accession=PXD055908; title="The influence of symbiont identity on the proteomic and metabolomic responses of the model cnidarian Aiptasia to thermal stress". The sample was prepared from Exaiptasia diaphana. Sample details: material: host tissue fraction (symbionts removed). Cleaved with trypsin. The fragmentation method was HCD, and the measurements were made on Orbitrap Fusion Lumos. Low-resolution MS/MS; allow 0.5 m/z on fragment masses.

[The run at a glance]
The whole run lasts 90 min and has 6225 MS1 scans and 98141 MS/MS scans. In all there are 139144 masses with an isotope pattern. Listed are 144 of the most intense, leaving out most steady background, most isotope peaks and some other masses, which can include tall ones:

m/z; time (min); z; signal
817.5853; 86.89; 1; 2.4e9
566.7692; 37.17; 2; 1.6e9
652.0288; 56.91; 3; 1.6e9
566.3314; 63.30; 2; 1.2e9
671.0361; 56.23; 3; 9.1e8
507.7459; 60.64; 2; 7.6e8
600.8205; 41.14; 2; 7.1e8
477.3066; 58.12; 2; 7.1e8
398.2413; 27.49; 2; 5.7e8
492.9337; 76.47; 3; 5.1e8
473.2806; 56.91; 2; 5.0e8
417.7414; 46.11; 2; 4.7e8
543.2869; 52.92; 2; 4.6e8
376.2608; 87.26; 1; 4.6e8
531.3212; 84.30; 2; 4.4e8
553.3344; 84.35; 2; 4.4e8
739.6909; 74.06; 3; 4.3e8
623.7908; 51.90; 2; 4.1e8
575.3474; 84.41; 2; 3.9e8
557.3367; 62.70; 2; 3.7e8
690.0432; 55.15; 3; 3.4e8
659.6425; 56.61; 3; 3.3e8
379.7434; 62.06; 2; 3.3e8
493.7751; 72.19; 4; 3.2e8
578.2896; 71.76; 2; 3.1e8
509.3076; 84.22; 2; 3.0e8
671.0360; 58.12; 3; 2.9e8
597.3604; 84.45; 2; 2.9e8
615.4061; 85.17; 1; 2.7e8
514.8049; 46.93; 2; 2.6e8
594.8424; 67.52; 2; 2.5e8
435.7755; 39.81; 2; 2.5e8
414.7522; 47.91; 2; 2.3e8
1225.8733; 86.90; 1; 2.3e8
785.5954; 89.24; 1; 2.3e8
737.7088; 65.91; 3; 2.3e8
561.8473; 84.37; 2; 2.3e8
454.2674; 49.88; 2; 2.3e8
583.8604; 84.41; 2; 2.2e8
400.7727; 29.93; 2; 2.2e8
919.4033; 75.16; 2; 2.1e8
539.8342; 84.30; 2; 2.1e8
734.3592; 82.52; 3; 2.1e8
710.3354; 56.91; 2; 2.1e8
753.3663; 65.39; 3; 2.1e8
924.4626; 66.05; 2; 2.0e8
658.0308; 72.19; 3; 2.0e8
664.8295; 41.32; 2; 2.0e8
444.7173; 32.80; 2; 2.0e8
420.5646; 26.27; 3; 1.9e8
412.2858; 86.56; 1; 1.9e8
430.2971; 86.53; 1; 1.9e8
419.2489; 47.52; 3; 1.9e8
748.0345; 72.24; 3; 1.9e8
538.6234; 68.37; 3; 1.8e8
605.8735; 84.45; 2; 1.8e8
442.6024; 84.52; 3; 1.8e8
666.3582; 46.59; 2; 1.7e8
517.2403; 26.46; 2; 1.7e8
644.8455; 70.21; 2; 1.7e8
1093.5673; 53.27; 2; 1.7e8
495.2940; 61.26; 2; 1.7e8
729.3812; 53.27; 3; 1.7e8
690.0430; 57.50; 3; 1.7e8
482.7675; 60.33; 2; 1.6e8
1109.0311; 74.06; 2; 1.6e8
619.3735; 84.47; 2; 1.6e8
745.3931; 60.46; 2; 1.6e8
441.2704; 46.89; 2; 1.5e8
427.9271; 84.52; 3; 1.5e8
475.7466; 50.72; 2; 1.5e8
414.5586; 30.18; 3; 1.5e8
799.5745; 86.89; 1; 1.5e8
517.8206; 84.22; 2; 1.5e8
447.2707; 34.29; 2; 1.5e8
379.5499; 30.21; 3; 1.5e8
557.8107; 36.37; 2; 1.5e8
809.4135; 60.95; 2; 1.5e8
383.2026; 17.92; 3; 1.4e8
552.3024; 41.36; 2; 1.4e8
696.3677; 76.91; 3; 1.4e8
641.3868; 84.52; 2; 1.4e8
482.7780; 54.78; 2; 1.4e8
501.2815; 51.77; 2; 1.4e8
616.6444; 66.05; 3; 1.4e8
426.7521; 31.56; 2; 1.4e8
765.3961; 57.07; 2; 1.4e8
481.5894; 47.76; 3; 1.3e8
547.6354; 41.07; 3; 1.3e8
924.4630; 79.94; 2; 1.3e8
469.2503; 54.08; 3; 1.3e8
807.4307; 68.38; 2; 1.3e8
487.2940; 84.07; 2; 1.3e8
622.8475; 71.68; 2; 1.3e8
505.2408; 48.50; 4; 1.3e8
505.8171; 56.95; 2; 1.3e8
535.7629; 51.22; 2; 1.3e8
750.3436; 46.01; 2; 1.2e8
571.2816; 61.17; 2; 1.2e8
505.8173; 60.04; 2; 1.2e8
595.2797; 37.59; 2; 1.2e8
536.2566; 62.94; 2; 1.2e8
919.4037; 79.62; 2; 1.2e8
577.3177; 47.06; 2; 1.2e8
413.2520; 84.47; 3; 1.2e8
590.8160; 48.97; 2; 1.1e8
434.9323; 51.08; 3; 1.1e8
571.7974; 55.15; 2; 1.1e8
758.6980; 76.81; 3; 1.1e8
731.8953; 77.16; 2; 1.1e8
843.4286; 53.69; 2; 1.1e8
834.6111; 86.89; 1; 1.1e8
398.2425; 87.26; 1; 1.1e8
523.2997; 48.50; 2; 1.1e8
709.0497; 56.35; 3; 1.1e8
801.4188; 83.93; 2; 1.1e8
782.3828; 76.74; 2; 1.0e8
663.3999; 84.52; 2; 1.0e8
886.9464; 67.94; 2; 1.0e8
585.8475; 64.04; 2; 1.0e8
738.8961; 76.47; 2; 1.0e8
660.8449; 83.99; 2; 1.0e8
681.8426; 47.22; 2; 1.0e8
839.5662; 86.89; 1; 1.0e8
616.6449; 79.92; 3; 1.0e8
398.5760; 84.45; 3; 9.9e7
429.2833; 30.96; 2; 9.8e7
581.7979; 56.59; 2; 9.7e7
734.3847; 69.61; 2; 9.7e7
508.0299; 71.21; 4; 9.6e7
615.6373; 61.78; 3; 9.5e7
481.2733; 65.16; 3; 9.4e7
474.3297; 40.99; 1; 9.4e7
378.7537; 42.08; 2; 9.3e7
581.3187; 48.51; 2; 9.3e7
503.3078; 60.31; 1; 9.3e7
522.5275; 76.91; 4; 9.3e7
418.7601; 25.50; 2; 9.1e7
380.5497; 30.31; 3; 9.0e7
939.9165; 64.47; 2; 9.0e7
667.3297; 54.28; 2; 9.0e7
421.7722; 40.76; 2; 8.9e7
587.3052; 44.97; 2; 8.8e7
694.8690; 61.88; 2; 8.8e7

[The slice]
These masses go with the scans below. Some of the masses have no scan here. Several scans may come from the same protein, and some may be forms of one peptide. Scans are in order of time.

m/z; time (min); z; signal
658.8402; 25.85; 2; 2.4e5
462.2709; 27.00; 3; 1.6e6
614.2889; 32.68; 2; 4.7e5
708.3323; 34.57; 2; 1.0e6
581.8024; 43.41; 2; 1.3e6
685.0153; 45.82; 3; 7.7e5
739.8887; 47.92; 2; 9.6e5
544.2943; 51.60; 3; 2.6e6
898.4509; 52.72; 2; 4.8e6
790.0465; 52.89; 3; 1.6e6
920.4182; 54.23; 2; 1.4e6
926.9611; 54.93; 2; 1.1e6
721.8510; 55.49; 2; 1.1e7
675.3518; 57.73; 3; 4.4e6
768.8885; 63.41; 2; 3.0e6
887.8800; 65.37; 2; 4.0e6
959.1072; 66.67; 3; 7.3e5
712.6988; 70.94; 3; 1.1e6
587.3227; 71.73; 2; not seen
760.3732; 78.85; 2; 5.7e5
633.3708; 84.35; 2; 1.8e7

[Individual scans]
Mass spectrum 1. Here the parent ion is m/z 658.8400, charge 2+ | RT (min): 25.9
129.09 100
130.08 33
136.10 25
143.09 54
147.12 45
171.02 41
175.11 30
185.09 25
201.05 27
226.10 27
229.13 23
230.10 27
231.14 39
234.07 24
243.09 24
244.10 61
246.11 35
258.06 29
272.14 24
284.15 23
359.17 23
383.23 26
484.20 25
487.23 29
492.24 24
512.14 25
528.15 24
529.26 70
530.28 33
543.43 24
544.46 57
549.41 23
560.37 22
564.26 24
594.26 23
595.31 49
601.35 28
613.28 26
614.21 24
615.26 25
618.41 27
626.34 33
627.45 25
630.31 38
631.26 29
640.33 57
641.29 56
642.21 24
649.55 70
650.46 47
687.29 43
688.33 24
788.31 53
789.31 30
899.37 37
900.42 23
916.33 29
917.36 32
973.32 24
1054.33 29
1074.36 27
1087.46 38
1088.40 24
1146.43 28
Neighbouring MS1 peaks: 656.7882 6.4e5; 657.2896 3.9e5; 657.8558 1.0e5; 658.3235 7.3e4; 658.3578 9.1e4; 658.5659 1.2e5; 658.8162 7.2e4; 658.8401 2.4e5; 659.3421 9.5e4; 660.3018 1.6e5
Call: AVTEQTGTPADVK (prob. 99%)
Protein: Calponin-homology (CH) domain-containing protein (A0A913XUK2)
Interpreted peaks:
mz,ion
147.12,y1
246.11,y2
630.31,y6
687.29,y7
916.33,y9
1146.43,y11
171.02,b2
272.14,b3
129.09,y1-18
229.13,y2-17
383.23,b4-18
1054.33,b11-17
143.09,a2
244.10,a3
512.14,b5-17 or y5-17
529.26,y5 or b5
613.28,b6-17 or y6-17
788.31,y8 or b8
649.55,prec-18^2
688.33,y7+i

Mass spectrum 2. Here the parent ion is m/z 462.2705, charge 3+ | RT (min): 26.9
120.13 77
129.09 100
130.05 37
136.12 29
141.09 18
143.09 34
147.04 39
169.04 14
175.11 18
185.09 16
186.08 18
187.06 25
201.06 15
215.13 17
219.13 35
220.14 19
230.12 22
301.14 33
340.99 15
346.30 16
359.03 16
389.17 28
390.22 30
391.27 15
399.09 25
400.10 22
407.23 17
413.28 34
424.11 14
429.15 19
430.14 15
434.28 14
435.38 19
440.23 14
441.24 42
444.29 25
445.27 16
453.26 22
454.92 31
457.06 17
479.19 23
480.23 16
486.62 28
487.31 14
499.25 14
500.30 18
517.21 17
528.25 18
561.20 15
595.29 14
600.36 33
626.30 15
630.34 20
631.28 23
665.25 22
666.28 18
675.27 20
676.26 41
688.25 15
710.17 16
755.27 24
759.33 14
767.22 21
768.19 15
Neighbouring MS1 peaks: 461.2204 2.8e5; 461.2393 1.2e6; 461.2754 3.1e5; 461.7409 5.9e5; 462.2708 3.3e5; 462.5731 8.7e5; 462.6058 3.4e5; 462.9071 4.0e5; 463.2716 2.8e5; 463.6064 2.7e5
Call: (+57.02)-KPPVFELQGGKK (prob. 60%); or K(+57.02)PPVFELQGGKK (prob. 30%)
Protein: Adenylyl cyclase-associated protein (A0A913XY35)
Interpreted peaks, taking the likeliest candidate:
mz,ion
147.04,y1
389.17,y4
517.21,y5
630.34,y6
759.33,y7
600.36,y11^2
186.08,b1
479.19,b4
626.30,b5
755.27,b6
129.09,y1-18
499.25,y5-18 or b8^2
120.13,imm. F

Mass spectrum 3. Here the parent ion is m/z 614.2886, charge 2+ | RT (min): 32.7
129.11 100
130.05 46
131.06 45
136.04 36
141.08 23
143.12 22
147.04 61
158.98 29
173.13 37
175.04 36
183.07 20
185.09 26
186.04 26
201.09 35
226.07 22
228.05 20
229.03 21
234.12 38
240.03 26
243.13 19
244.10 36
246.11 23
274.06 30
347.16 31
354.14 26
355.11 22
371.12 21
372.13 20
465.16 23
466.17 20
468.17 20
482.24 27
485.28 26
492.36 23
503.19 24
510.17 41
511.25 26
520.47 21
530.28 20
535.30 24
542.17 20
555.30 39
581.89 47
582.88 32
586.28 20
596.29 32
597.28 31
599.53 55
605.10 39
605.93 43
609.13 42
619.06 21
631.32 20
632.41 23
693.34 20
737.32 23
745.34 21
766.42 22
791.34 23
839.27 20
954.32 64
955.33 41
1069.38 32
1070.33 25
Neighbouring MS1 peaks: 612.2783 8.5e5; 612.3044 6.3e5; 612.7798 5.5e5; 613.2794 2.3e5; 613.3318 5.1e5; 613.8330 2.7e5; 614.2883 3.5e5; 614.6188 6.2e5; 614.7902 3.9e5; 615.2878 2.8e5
Call: (+57.02)-TDGC(+57.02)QVYLSK (prob. 85%)
Protein: Adenylyl cyclase-associated protein (A0A913XY35)
Interpreted peaks:
mz,ion
147.04,y1
234.12,y2
347.16,y3
510.17,y4
609.13,y5
737.32,y6
954.32,y8
1069.38,y9
535.30,y9^2
158.98,b1
274.06,b2
619.06,b5
129.11,y1-18
246.11,a2
605.10,prec-18^2
136.04,imm. Y
955.33,y8+i
1070.33,y9+i

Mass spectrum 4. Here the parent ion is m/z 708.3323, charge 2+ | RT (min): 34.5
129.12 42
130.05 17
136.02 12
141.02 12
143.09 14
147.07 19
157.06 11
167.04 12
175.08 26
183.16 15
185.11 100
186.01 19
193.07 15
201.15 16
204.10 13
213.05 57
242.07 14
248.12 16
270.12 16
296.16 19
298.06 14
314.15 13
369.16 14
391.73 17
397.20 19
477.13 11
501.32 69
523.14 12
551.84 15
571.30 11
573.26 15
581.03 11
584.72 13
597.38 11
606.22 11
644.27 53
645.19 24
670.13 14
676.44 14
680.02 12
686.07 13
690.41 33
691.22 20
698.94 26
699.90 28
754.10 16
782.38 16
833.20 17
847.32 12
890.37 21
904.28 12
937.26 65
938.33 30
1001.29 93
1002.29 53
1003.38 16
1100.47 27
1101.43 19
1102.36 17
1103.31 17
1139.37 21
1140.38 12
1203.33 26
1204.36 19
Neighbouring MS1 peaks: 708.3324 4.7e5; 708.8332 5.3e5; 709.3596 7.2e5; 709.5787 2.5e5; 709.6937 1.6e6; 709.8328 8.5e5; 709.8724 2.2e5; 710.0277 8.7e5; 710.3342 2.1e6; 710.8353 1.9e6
Call: IVTTPAYM(+15.99)C(+57.02)DTK (prob. 99%)
Protein: DJ-1/PfpI domain-containing protein (A0A913XPA8)
Interpreted peaks:
mz,ion
147.07,y1
248.12,y2
523.14,y4
670.13,y5
833.20,y6
904.28,y7
1001.29,y8
501.32,y8^2
551.84,y9^2
1203.33,y10
213.05,b2
314.15,b3
129.12,y1-18
296.16,b3-18
397.20,b4-18
185.11,a2
136.02,imm. Y
1002.29,y8+i
1204.36,y10+i

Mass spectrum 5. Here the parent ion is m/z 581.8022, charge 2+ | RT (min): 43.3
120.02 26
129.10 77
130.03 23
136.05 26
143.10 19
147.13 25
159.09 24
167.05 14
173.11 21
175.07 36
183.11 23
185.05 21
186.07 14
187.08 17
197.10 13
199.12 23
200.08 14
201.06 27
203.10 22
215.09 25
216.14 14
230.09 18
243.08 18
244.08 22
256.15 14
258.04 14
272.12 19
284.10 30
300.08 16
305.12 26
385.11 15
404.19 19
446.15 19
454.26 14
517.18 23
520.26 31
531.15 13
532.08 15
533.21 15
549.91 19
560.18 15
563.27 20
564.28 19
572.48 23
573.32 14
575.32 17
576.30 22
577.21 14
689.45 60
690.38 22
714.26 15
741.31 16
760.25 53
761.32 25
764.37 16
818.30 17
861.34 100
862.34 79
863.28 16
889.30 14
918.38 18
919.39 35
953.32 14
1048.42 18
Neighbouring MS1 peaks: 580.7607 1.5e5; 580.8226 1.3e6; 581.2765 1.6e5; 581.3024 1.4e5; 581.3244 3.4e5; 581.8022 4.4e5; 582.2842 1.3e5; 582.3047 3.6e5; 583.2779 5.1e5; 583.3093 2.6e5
Call: DSVTAD(+57.02)IVSAK (prob. 75%)
Protein: Adenylyl cyclase-associated protein (A0A913XY35), if the peptide is right
Interpreted peaks:
mz,ion
147.13,y1
305.12,y3
404.19,y4
517.18,y5
689.45,y6
760.25,y7
861.34,y8
203.10,b2
129.10,y1-18
201.06,y2-17
185.05,b2-18
284.10,b3-18
385.11,b4-18
741.31,b7-18
175.07,a2
690.38,y6+i
761.32,y7+i

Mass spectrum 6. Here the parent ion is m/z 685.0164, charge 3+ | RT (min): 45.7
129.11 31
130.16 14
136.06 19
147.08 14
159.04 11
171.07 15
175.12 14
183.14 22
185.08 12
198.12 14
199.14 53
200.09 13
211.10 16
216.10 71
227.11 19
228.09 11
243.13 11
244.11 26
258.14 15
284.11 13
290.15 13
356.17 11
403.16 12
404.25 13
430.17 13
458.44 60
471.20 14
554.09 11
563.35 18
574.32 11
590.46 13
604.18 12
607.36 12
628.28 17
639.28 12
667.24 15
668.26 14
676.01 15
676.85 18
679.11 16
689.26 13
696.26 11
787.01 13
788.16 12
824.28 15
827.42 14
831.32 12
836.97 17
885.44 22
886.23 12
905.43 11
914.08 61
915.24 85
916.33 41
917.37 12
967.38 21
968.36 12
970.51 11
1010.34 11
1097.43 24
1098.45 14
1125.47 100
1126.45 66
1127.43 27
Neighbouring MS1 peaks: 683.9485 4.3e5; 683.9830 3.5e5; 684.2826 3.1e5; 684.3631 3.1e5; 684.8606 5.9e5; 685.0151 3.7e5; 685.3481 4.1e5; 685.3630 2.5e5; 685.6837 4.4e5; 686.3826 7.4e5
Call: LLGPTSQC(+57.02)VSSVQEYKEK (prob. 99%)
Protein: Adenylyl cyclase-associated protein (A0A913XY35)
Interpreted peaks:
mz,ion
147.08,y1
404.25,y3
696.26,y5
824.28,y6
1010.34,y8
1097.43,y9
836.97,y14^2
885.44,y15^2
914.08,y16^2
970.51,y17^2
227.11,b2
284.11,b3
129.11,y1-18
258.14,y2-18
199.14,a2
136.06,imm. Y
1098.45,y9+i

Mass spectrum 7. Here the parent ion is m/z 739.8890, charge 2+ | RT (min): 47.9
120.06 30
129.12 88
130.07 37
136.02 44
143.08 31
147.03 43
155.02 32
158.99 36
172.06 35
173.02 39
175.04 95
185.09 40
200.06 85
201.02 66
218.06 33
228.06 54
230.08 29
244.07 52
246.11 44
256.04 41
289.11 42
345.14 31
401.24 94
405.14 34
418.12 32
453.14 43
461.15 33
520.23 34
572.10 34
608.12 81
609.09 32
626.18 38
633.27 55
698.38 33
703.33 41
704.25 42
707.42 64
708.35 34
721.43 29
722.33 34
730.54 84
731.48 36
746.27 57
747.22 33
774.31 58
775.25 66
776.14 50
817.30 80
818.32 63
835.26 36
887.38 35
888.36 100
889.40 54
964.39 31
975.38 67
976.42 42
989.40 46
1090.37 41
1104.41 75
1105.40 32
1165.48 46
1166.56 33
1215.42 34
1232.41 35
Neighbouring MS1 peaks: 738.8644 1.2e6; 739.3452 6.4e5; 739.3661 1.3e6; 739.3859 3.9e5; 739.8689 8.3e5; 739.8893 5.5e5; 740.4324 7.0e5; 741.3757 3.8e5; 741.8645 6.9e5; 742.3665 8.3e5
Call: QALSNEQVFTNVK picked at isotope +1 (prob. 98%)
Protein: Calponin-homology (CH) domain-containing protein (A0A913XUK2)
Interpreted peaks:
mz,ion
147.03,y1
246.11,y2
461.15,y4
707.42,y6
835.26,y7
964.39,y8
1165.48,y10
200.06,b2
228.06,y2-18
172.06,a2
730.54,prec-18^2
120.06,imm. F
708.35,y6+i
1166.56,y10+i

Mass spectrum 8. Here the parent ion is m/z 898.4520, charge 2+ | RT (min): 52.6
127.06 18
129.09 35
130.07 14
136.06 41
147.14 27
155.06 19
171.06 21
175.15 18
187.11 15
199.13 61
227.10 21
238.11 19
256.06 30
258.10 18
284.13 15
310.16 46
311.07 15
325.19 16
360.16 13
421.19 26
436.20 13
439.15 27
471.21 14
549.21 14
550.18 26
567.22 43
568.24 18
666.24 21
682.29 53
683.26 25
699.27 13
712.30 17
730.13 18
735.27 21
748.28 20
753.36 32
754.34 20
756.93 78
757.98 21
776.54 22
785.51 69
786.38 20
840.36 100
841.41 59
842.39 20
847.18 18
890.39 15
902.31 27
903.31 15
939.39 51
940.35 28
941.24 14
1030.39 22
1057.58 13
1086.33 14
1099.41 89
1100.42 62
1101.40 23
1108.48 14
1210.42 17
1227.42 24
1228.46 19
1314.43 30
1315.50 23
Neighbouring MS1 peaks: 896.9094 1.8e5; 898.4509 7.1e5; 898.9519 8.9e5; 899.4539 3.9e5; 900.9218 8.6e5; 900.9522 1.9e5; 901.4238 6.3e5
Relative to scan 6, this peptide measures about 257.14 Da lighter. Shared peaks include that scan's b2, b3 and y1. Moved by the same mass, divided by the ion's charge: scan 6's y5 to 439.15 (y3 here), y6 to 567.22 (y4 here), y8 to 753.36 (y6 here), y9 to 840.36 (y7 here), y15^2 to 756.93 (y13^2 here).
Call: LLGPTSQC(+57.02)VSSVQEYK (prob. 99%)
Protein: Adenylyl cyclase-associated protein (A0A913XY35)
Interpreted peaks:
mz,ion
147.14,y1
310.16,y2
439.15,y3
567.22,y4
666.24,y5
753.36,y6
840.36,y7
939.39,y8
1099.41,y9
1227.42,y10
1314.43,y11
756.93,y13^2
785.51,y14^2
227.10,b2
284.13,b3
129.09,y1-18
421.19,y3-18
549.21,y4-18
735.27,y6-18
199.13,a2
256.06,a3
550.18,y4-17 or y9^2
136.06,imm. Y
568.24,y4+i
754.34,y6+i
841.41,y7+i
940.35,y8+i
1100.42,y9+i
1228.46,y10+i
1315.50,y11+i

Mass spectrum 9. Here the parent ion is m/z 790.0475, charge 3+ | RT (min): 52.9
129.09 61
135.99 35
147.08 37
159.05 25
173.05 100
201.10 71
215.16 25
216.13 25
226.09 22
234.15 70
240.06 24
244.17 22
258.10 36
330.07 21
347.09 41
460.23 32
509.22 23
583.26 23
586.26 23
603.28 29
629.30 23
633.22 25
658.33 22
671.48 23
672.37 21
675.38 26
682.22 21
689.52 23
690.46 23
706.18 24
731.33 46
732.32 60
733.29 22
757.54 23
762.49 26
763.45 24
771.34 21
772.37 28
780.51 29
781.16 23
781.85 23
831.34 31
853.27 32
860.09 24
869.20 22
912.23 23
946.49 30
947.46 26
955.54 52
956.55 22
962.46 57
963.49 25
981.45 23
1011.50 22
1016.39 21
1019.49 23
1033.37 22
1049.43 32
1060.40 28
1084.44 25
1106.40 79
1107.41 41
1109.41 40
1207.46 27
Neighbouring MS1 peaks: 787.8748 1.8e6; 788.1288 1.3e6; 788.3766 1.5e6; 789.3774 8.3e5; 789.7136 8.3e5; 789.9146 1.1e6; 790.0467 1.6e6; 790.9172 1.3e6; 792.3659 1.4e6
Call: AEEQSADILHNVNDVETAQQR picked at isotope +1 (prob. 99%)
Protein: Calponin-homology (CH) domain-containing protein (A0A913XUK2)
Interpreted peaks:
mz,ion
216.13,y3^2
603.28,y5
732.32,y6
831.34,y7
946.49,y8
1060.40,y9
706.18,y12^2
762.49,y13^2
912.23,y16^2
955.54,y17^2
1019.49,y18^2
1084.44,y19^2
201.10,b2
330.07,b3
731.33,b7
1033.37,b19^2
586.26,y5-17
173.05,a2
733.29,y6+i

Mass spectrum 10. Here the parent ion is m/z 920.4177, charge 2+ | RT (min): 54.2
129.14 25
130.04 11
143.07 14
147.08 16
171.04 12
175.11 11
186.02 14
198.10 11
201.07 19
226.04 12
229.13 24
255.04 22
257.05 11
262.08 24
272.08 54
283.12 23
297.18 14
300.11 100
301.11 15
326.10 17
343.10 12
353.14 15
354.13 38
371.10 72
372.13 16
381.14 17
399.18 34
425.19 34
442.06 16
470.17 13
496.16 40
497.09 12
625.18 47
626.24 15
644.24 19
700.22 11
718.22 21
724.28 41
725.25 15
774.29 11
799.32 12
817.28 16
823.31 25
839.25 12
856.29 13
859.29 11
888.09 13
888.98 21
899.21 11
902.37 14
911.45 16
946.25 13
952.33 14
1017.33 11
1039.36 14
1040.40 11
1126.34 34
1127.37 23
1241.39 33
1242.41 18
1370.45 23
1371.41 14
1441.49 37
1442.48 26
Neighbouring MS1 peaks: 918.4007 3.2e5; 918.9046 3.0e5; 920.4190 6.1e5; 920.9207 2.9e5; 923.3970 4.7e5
Call: GGGGAVAEDSSEVVEAYDK (prob. 99%)
Protein: Adenylyl cyclase-associated protein (A0A913XY35)
Interpreted peaks:
mz,ion
147.08,y1
262.08,y2
425.19,y3
496.16,y4
625.18,y5
724.28,y6
823.31,y7
952.33,y8
1039.36,y9
1126.34,y10
1241.39,y11
1370.45,y12
1441.49,y13
229.13,b4
300.11,b5
399.18,b6
470.17,b7
1017.33,b12
129.14,y1-18
381.14,b6-18
201.07,a4
272.08,a5
371.10,a6
442.06,a7
911.45,prec-18^2
497.09,y4+i
626.24,y5+i
725.25,y6+i
1040.40,y9+i
1127.37,y10+i
1242.41,y11+i
1371.41,y12+i
1442.48,y13+i

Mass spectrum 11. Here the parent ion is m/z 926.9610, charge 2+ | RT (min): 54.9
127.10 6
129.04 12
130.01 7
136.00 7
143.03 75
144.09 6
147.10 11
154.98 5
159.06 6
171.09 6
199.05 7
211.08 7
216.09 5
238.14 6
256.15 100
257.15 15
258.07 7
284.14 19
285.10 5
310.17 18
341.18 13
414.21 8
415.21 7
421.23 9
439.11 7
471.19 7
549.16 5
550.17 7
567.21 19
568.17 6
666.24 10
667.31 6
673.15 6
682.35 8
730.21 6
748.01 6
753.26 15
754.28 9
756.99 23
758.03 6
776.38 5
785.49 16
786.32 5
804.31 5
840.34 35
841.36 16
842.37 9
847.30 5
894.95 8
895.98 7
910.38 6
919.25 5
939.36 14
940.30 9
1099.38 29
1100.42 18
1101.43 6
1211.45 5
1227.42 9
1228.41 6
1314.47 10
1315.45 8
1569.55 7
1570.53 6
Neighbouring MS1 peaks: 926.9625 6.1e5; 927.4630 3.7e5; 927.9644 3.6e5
Compared with scan 8, this peptide measures about 57.02 Da heavier. Shared peaks include that scan's y6, y7, y8, y9, y10, y11, y13^2 and y14^2. Shifted by that mass: scan 8's b2 to 284.14, b3 to 341.18.
Call: (+57.02)-LLGPTSQC(+57.02)VSSVQEYK (prob. 85%)
Protein: Adenylyl cyclase-associated protein (A0A913XY35)
Interpreted peaks:
mz,ion
147.10,y1
310.17,y2
439.11,y3
567.21,y4
666.24,y5
753.26,y6
840.34,y7
939.36,y8
1099.38,y9
1227.42,y10
1314.47,y11
756.99,y13^2
1569.55,y14
785.49,y14^2
171.09,b1
284.14,b2
341.18,b3
754.28,b7
129.04,y1-18
549.16,y4-18
776.38,y14-18^2
143.03,a1
256.15,a2
136.00,imm. Y
568.17,y4+i
841.36,y7+i
940.30,y8+i
1228.41,y10+i
1315.45,y11+i
1570.53,y14+i

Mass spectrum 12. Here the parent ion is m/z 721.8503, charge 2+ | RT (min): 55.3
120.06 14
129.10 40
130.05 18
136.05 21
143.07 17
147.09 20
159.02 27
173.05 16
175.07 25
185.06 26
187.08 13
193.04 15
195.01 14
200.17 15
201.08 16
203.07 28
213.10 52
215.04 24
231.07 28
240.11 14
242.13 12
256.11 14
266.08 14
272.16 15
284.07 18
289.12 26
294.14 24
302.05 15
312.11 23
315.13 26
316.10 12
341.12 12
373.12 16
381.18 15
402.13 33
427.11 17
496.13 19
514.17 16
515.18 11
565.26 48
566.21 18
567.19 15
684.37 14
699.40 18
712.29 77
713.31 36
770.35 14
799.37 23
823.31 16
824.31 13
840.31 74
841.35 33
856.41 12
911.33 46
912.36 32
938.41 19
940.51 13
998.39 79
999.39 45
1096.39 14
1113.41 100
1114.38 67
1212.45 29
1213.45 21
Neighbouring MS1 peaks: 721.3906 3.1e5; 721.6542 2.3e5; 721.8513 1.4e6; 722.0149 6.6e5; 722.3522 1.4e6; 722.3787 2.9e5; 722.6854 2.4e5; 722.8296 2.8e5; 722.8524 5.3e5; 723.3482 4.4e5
Call: ETVDSAQFYLNR (prob. 99%)
Protein: Adenylyl cyclase-associated protein (A0A913XY35)
Interpreted peaks:
mz,ion
175.07,y1
289.12,y2
402.13,y3
565.26,y4
712.29,y5
840.31,y6
911.33,y7
998.39,y8
1113.41,y9
1212.45,y10
231.07,b2
823.31,y6-17
1096.39,y9-17
312.11,b3-18
427.11,b4-18
514.17,b5-18
203.07,a2
302.05,a3
120.06,imm. F
136.05,imm. Y
566.21,y4+i
841.35,y6+i
912.36,y7+i
999.39,y8+i
1114.38,y9+i
1213.45,y10+i

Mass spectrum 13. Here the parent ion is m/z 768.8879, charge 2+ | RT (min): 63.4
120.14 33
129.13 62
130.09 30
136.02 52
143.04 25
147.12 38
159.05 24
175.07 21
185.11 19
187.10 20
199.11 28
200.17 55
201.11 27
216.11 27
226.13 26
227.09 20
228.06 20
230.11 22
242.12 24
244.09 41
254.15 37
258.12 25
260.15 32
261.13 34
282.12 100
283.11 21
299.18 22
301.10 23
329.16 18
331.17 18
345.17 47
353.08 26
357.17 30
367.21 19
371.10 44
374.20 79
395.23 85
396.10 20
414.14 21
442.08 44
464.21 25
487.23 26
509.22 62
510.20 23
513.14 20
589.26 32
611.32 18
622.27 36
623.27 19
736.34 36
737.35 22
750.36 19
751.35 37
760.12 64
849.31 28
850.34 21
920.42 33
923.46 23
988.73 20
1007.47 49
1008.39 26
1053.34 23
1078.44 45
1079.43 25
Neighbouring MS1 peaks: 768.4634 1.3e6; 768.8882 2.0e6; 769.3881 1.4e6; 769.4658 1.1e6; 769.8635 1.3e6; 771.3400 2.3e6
Call: QDSGAASALFSQINK (prob. 99%)
Protein: Adenylyl cyclase-associated protein (A0A913XY35)
Interpreted peaks:
mz,ion
147.12,y1
261.13,y2
374.20,y3
589.26,y5
736.34,y6
849.31,y7
920.42,y8
1007.47,y9
1078.44,y10
244.09,b2
331.17,b3
129.13,y1-18
357.17,y3-17
371.10,b4-17
442.08,b5-17
513.14,b6-17
216.11,a2
760.12,prec-18^2
120.14,imm. F
737.35,y6+i
1008.39,y9+i
1079.43,y10+i

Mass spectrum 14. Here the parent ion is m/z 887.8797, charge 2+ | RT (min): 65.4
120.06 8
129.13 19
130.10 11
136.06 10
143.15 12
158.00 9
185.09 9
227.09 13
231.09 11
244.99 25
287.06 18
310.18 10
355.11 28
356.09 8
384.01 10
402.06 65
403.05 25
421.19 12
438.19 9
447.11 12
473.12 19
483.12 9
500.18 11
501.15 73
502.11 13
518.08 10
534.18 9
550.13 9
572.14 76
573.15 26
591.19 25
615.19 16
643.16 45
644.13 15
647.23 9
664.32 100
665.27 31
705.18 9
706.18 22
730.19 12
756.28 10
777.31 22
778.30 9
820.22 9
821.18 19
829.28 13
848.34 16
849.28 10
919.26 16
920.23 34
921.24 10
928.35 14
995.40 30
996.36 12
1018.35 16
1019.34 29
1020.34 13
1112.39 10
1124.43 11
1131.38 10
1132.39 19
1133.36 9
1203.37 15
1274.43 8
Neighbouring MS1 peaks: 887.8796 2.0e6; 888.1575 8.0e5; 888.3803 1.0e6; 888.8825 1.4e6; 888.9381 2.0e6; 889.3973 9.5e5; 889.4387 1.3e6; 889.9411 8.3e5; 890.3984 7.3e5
Call: DDGDM(+15.99)TEFALPEQYK (prob. 99%)
Protein: Adenylyl cyclase-associated protein (A0A913XY35)
Interpreted peaks:
mz,ion
310.18,y2
438.19,y3
664.32,y5
777.31,y6
848.34,y7
995.40,y8
1124.43,y9
231.09,b2
403.05,b4
647.23,y5-17
550.13,b5 or y4-17
120.06,imm. F
136.06,imm. Y
665.27,y5+i
778.30,y6+i
849.28,y7+i
996.36,y8+i

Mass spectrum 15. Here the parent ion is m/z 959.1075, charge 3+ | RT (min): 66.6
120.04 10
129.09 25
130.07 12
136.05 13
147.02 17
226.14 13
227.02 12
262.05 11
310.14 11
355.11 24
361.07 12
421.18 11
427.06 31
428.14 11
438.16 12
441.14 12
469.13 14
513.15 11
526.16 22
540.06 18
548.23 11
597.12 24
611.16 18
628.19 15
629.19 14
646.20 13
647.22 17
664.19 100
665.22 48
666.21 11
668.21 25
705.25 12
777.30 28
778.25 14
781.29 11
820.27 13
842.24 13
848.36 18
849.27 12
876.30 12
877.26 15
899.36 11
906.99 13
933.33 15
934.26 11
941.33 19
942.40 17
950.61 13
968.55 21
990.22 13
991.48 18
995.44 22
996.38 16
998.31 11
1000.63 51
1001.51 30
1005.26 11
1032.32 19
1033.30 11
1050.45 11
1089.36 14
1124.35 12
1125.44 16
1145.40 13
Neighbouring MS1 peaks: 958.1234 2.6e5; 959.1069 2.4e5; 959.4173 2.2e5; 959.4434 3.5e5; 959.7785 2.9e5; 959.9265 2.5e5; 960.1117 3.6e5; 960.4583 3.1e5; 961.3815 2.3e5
Compared with scan 14, this peptide measures about 1100.56 Da heavier. Shared peaks include that scan's y2, y3, y7, y8 and y9.
Call: SSEM(+15.99)NVLVPKDDGDM(+15.99)TEFALPEQYK (prob. 90%)
Protein: Adenylyl cyclase-associated protein (A0A913XY35)
Interpreted peaks:
mz,ion
147.02,y1
310.14,y2
438.16,y3
848.36,y7
995.44,y8
1124.35,y9
1000.63,y17^2
941.33,b17^2
421.18,y3-17
646.20,b6-18 or y5-18
647.22,y5-17 or b6-17
664.19,b6 or y5
777.30,y6 or b7
876.30,b8 or b16^2
120.04,imm. F
136.05,imm. Y
849.27,y7+i
996.38,y8+i

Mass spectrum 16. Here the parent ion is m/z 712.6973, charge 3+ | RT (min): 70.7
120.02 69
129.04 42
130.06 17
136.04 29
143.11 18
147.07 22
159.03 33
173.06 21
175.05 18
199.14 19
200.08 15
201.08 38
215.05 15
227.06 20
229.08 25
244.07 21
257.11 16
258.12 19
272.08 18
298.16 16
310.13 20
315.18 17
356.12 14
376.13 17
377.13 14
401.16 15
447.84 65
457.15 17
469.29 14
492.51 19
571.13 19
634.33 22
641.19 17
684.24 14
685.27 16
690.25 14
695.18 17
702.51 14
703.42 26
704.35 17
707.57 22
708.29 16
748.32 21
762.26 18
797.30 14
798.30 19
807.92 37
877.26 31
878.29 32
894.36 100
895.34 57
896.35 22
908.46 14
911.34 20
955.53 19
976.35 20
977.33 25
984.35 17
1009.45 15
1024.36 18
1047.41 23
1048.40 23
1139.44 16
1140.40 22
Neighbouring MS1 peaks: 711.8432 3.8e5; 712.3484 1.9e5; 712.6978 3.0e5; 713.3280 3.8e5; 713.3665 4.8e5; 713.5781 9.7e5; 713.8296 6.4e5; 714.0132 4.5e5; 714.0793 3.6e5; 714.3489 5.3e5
Call: ILWQGSEDLSIPGVEHEAR (prob. 90%)
Protein: Phosphodiesterase delta-like protein (A0A913X9D3)
Interpreted peaks:
mz,ion
175.05,y1
641.19,y5
797.30,y7
894.36,y8
447.84,y8^2
798.30,y15^2
955.53,y17^2
227.06,b2
685.27,b6
748.32,b14^2
229.08,y2-17
911.34,b8-18
199.14,a2
159.03,imm. W
895.34,y8+i

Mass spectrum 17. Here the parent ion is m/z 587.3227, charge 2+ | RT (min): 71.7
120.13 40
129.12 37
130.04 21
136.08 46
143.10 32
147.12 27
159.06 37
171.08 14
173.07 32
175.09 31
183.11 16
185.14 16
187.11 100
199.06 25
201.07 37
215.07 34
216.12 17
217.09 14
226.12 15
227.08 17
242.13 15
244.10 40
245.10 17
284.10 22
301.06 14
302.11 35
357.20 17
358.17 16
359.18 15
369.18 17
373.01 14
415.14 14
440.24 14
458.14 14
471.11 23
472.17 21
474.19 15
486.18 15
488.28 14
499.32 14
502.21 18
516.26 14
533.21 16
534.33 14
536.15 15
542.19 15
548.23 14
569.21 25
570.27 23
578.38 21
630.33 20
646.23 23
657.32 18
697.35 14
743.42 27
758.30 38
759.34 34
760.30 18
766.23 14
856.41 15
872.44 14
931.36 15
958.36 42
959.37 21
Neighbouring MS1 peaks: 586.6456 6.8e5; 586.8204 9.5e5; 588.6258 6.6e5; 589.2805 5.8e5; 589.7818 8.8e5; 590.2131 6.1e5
Call: DVSLTWNLPK picked at isotope +1 (prob. 99%)
Protein: von Willebrand factor A domain-containing protein 5A (A0A913XKD6)
Interpreted peaks:
mz,ion
147.12,y1
244.10,y2
357.20,y3
471.11,y4
657.32,y5
758.30,y6
958.36,y8
215.07,b2
302.11,b3
415.14,b4
516.26,b5
129.12,y1-18
226.12,y2-18
227.08,y2-17
284.10,b3-18
187.11,a2
159.06,imm. W
959.37,y8+i

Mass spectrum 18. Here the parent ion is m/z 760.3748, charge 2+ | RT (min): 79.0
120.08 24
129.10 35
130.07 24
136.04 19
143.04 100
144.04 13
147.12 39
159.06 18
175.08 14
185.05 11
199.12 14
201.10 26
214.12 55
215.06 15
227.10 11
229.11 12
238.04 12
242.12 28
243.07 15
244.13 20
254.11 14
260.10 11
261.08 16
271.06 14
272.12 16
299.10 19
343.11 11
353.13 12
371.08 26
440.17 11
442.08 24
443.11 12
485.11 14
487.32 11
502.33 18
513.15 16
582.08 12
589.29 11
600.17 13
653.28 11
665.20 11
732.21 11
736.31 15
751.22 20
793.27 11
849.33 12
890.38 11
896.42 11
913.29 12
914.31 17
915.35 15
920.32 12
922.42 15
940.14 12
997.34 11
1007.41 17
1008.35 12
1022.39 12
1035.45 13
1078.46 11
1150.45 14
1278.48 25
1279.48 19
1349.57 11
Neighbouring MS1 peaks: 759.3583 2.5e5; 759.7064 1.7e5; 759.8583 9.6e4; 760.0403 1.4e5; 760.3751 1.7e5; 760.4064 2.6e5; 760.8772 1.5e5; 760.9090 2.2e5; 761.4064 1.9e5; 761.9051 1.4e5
Compared with scan 13, the neutral mass is about 17.03 Da lighter. The peaks in common include that scan's y1, y2, y5, y6, y7, y8, y9 and y10. Shifted by that mass: that scan's b2 to 227.10.
Call: (-17.03)-QDSGAASALFSQINK (prob. 99%)
Protein: Adenylyl cyclase-associated protein (A0A913XY35)
Interpreted peaks:
mz,ion
147.12,y1
261.08,y2
502.33,y4
589.29,y5
736.31,y6
849.33,y7
920.32,y8
1007.41,y9
1078.46,y10
227.10,b2
371.08,b4
442.08,b5
513.15,b6
600.17,b7
129.10,y1-18
353.13,b4-18
582.08,b7-18
653.28,b8-18
913.29,b10-18
914.31,b10-17
343.11,a4
485.11,a6
751.22,prec-18^2
120.08,imm. F
1008.35,y9+i

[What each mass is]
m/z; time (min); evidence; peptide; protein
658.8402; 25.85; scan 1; AVTEQTGTPADVK; Calponin-homology (CH) domain-containing protein (A0A913XUK2)
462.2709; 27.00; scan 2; (+57.02)-KPPVFELQGGKK (site uncertain); Adenylyl cyclase-associated protein (A0A913XY35)
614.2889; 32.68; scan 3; (+57.02)-TDGC(+57.02)QVYLSK; Adenylyl cyclase-associated protein (A0A913XY35)
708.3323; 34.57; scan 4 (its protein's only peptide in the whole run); IVTTPAYM(+15.99)C(+57.02)DTK; DJ-1/PfpI domain-containing protein (A0A913XPA8) (rests on one peptide)
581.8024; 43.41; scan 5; DSVTAD(+57.02)IVSAK (uncertain); Adenylyl cyclase-associated protein (A0A913XY35), if the peptide is right
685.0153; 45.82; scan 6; LLGPTSQC(+57.02)VSSVQEYKEK; Adenylyl cyclase-associated protein (A0A913XY35)
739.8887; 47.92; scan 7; QALSNEQVFTNVK picked at isotope +1; Calponin-homology (CH) domain-containing protein (A0A913XUK2)
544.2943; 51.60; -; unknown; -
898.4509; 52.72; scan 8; LLGPTSQC(+57.02)VSSVQEYK; Adenylyl cyclase-associated protein (A0A913XY35)
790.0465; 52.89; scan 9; AEEQSADILHNVNDVETAQQR picked at isotope +1; Calponin-homology (CH) domain-containing protein (A0A913XUK2)
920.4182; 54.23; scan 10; GGGGAVAEDSSEVVEAYDK; Adenylyl cyclase-associated protein (A0A913XY35)
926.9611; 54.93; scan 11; (+57.02)-LLGPTSQC(+57.02)VSSVQEYK; Adenylyl cyclase-associated protein (A0A913XY35)
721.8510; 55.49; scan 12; ETVDSAQFYLNR; Adenylyl cyclase-associated protein (A0A913XY35)
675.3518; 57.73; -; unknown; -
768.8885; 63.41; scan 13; QDSGAASALFSQINK; Adenylyl cyclase-associated protein (A0A913XY35)
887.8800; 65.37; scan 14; DDGDM(+15.99)TEFALPEQYK; Adenylyl cyclase-associated protein (A0A913XY35)
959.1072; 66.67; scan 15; SSEM(+15.99)NVLVPKDDGDM(+15.99)TEFALPEQYK; Adenylyl cyclase-associated protein (A0A913XY35)
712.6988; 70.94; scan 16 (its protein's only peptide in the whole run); ILWQGSEDLSIPGVEHEAR; Phosphodiesterase delta-like protein (A0A913X9D3) (rests on one peptide)
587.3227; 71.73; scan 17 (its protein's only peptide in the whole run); DVSLTWNLPK picked at isotope +1; von Willebrand factor A domain-containing protein 5A (A0A913XKD6) (rests on one peptide)
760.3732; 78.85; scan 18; (-17.03)-QDSGAASALFSQINK; Adenylyl cyclase-associated protein (A0A913XY35)
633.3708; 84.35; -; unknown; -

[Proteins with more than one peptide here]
- Scans 1, 7 and 9: 3 peptides of Calponin-homology (CH) domain-containing protein (A0A913XUK2). These scans cover residues 1131-1143, 1593-1605 and 1703-1723 of its 6189 residues.
- Scans 2, 3, 6, 8, 10, 11, 12, 13, 14, 15 and 18: 9 peptides of Adenylyl cyclase-associated protein (A0A913XY35). These scans cover residues 26-44, 73-90, 124-135, 216-230, 280-291, 375-384 and 396-420 of its 435 residues. Scan 5 may belong here too.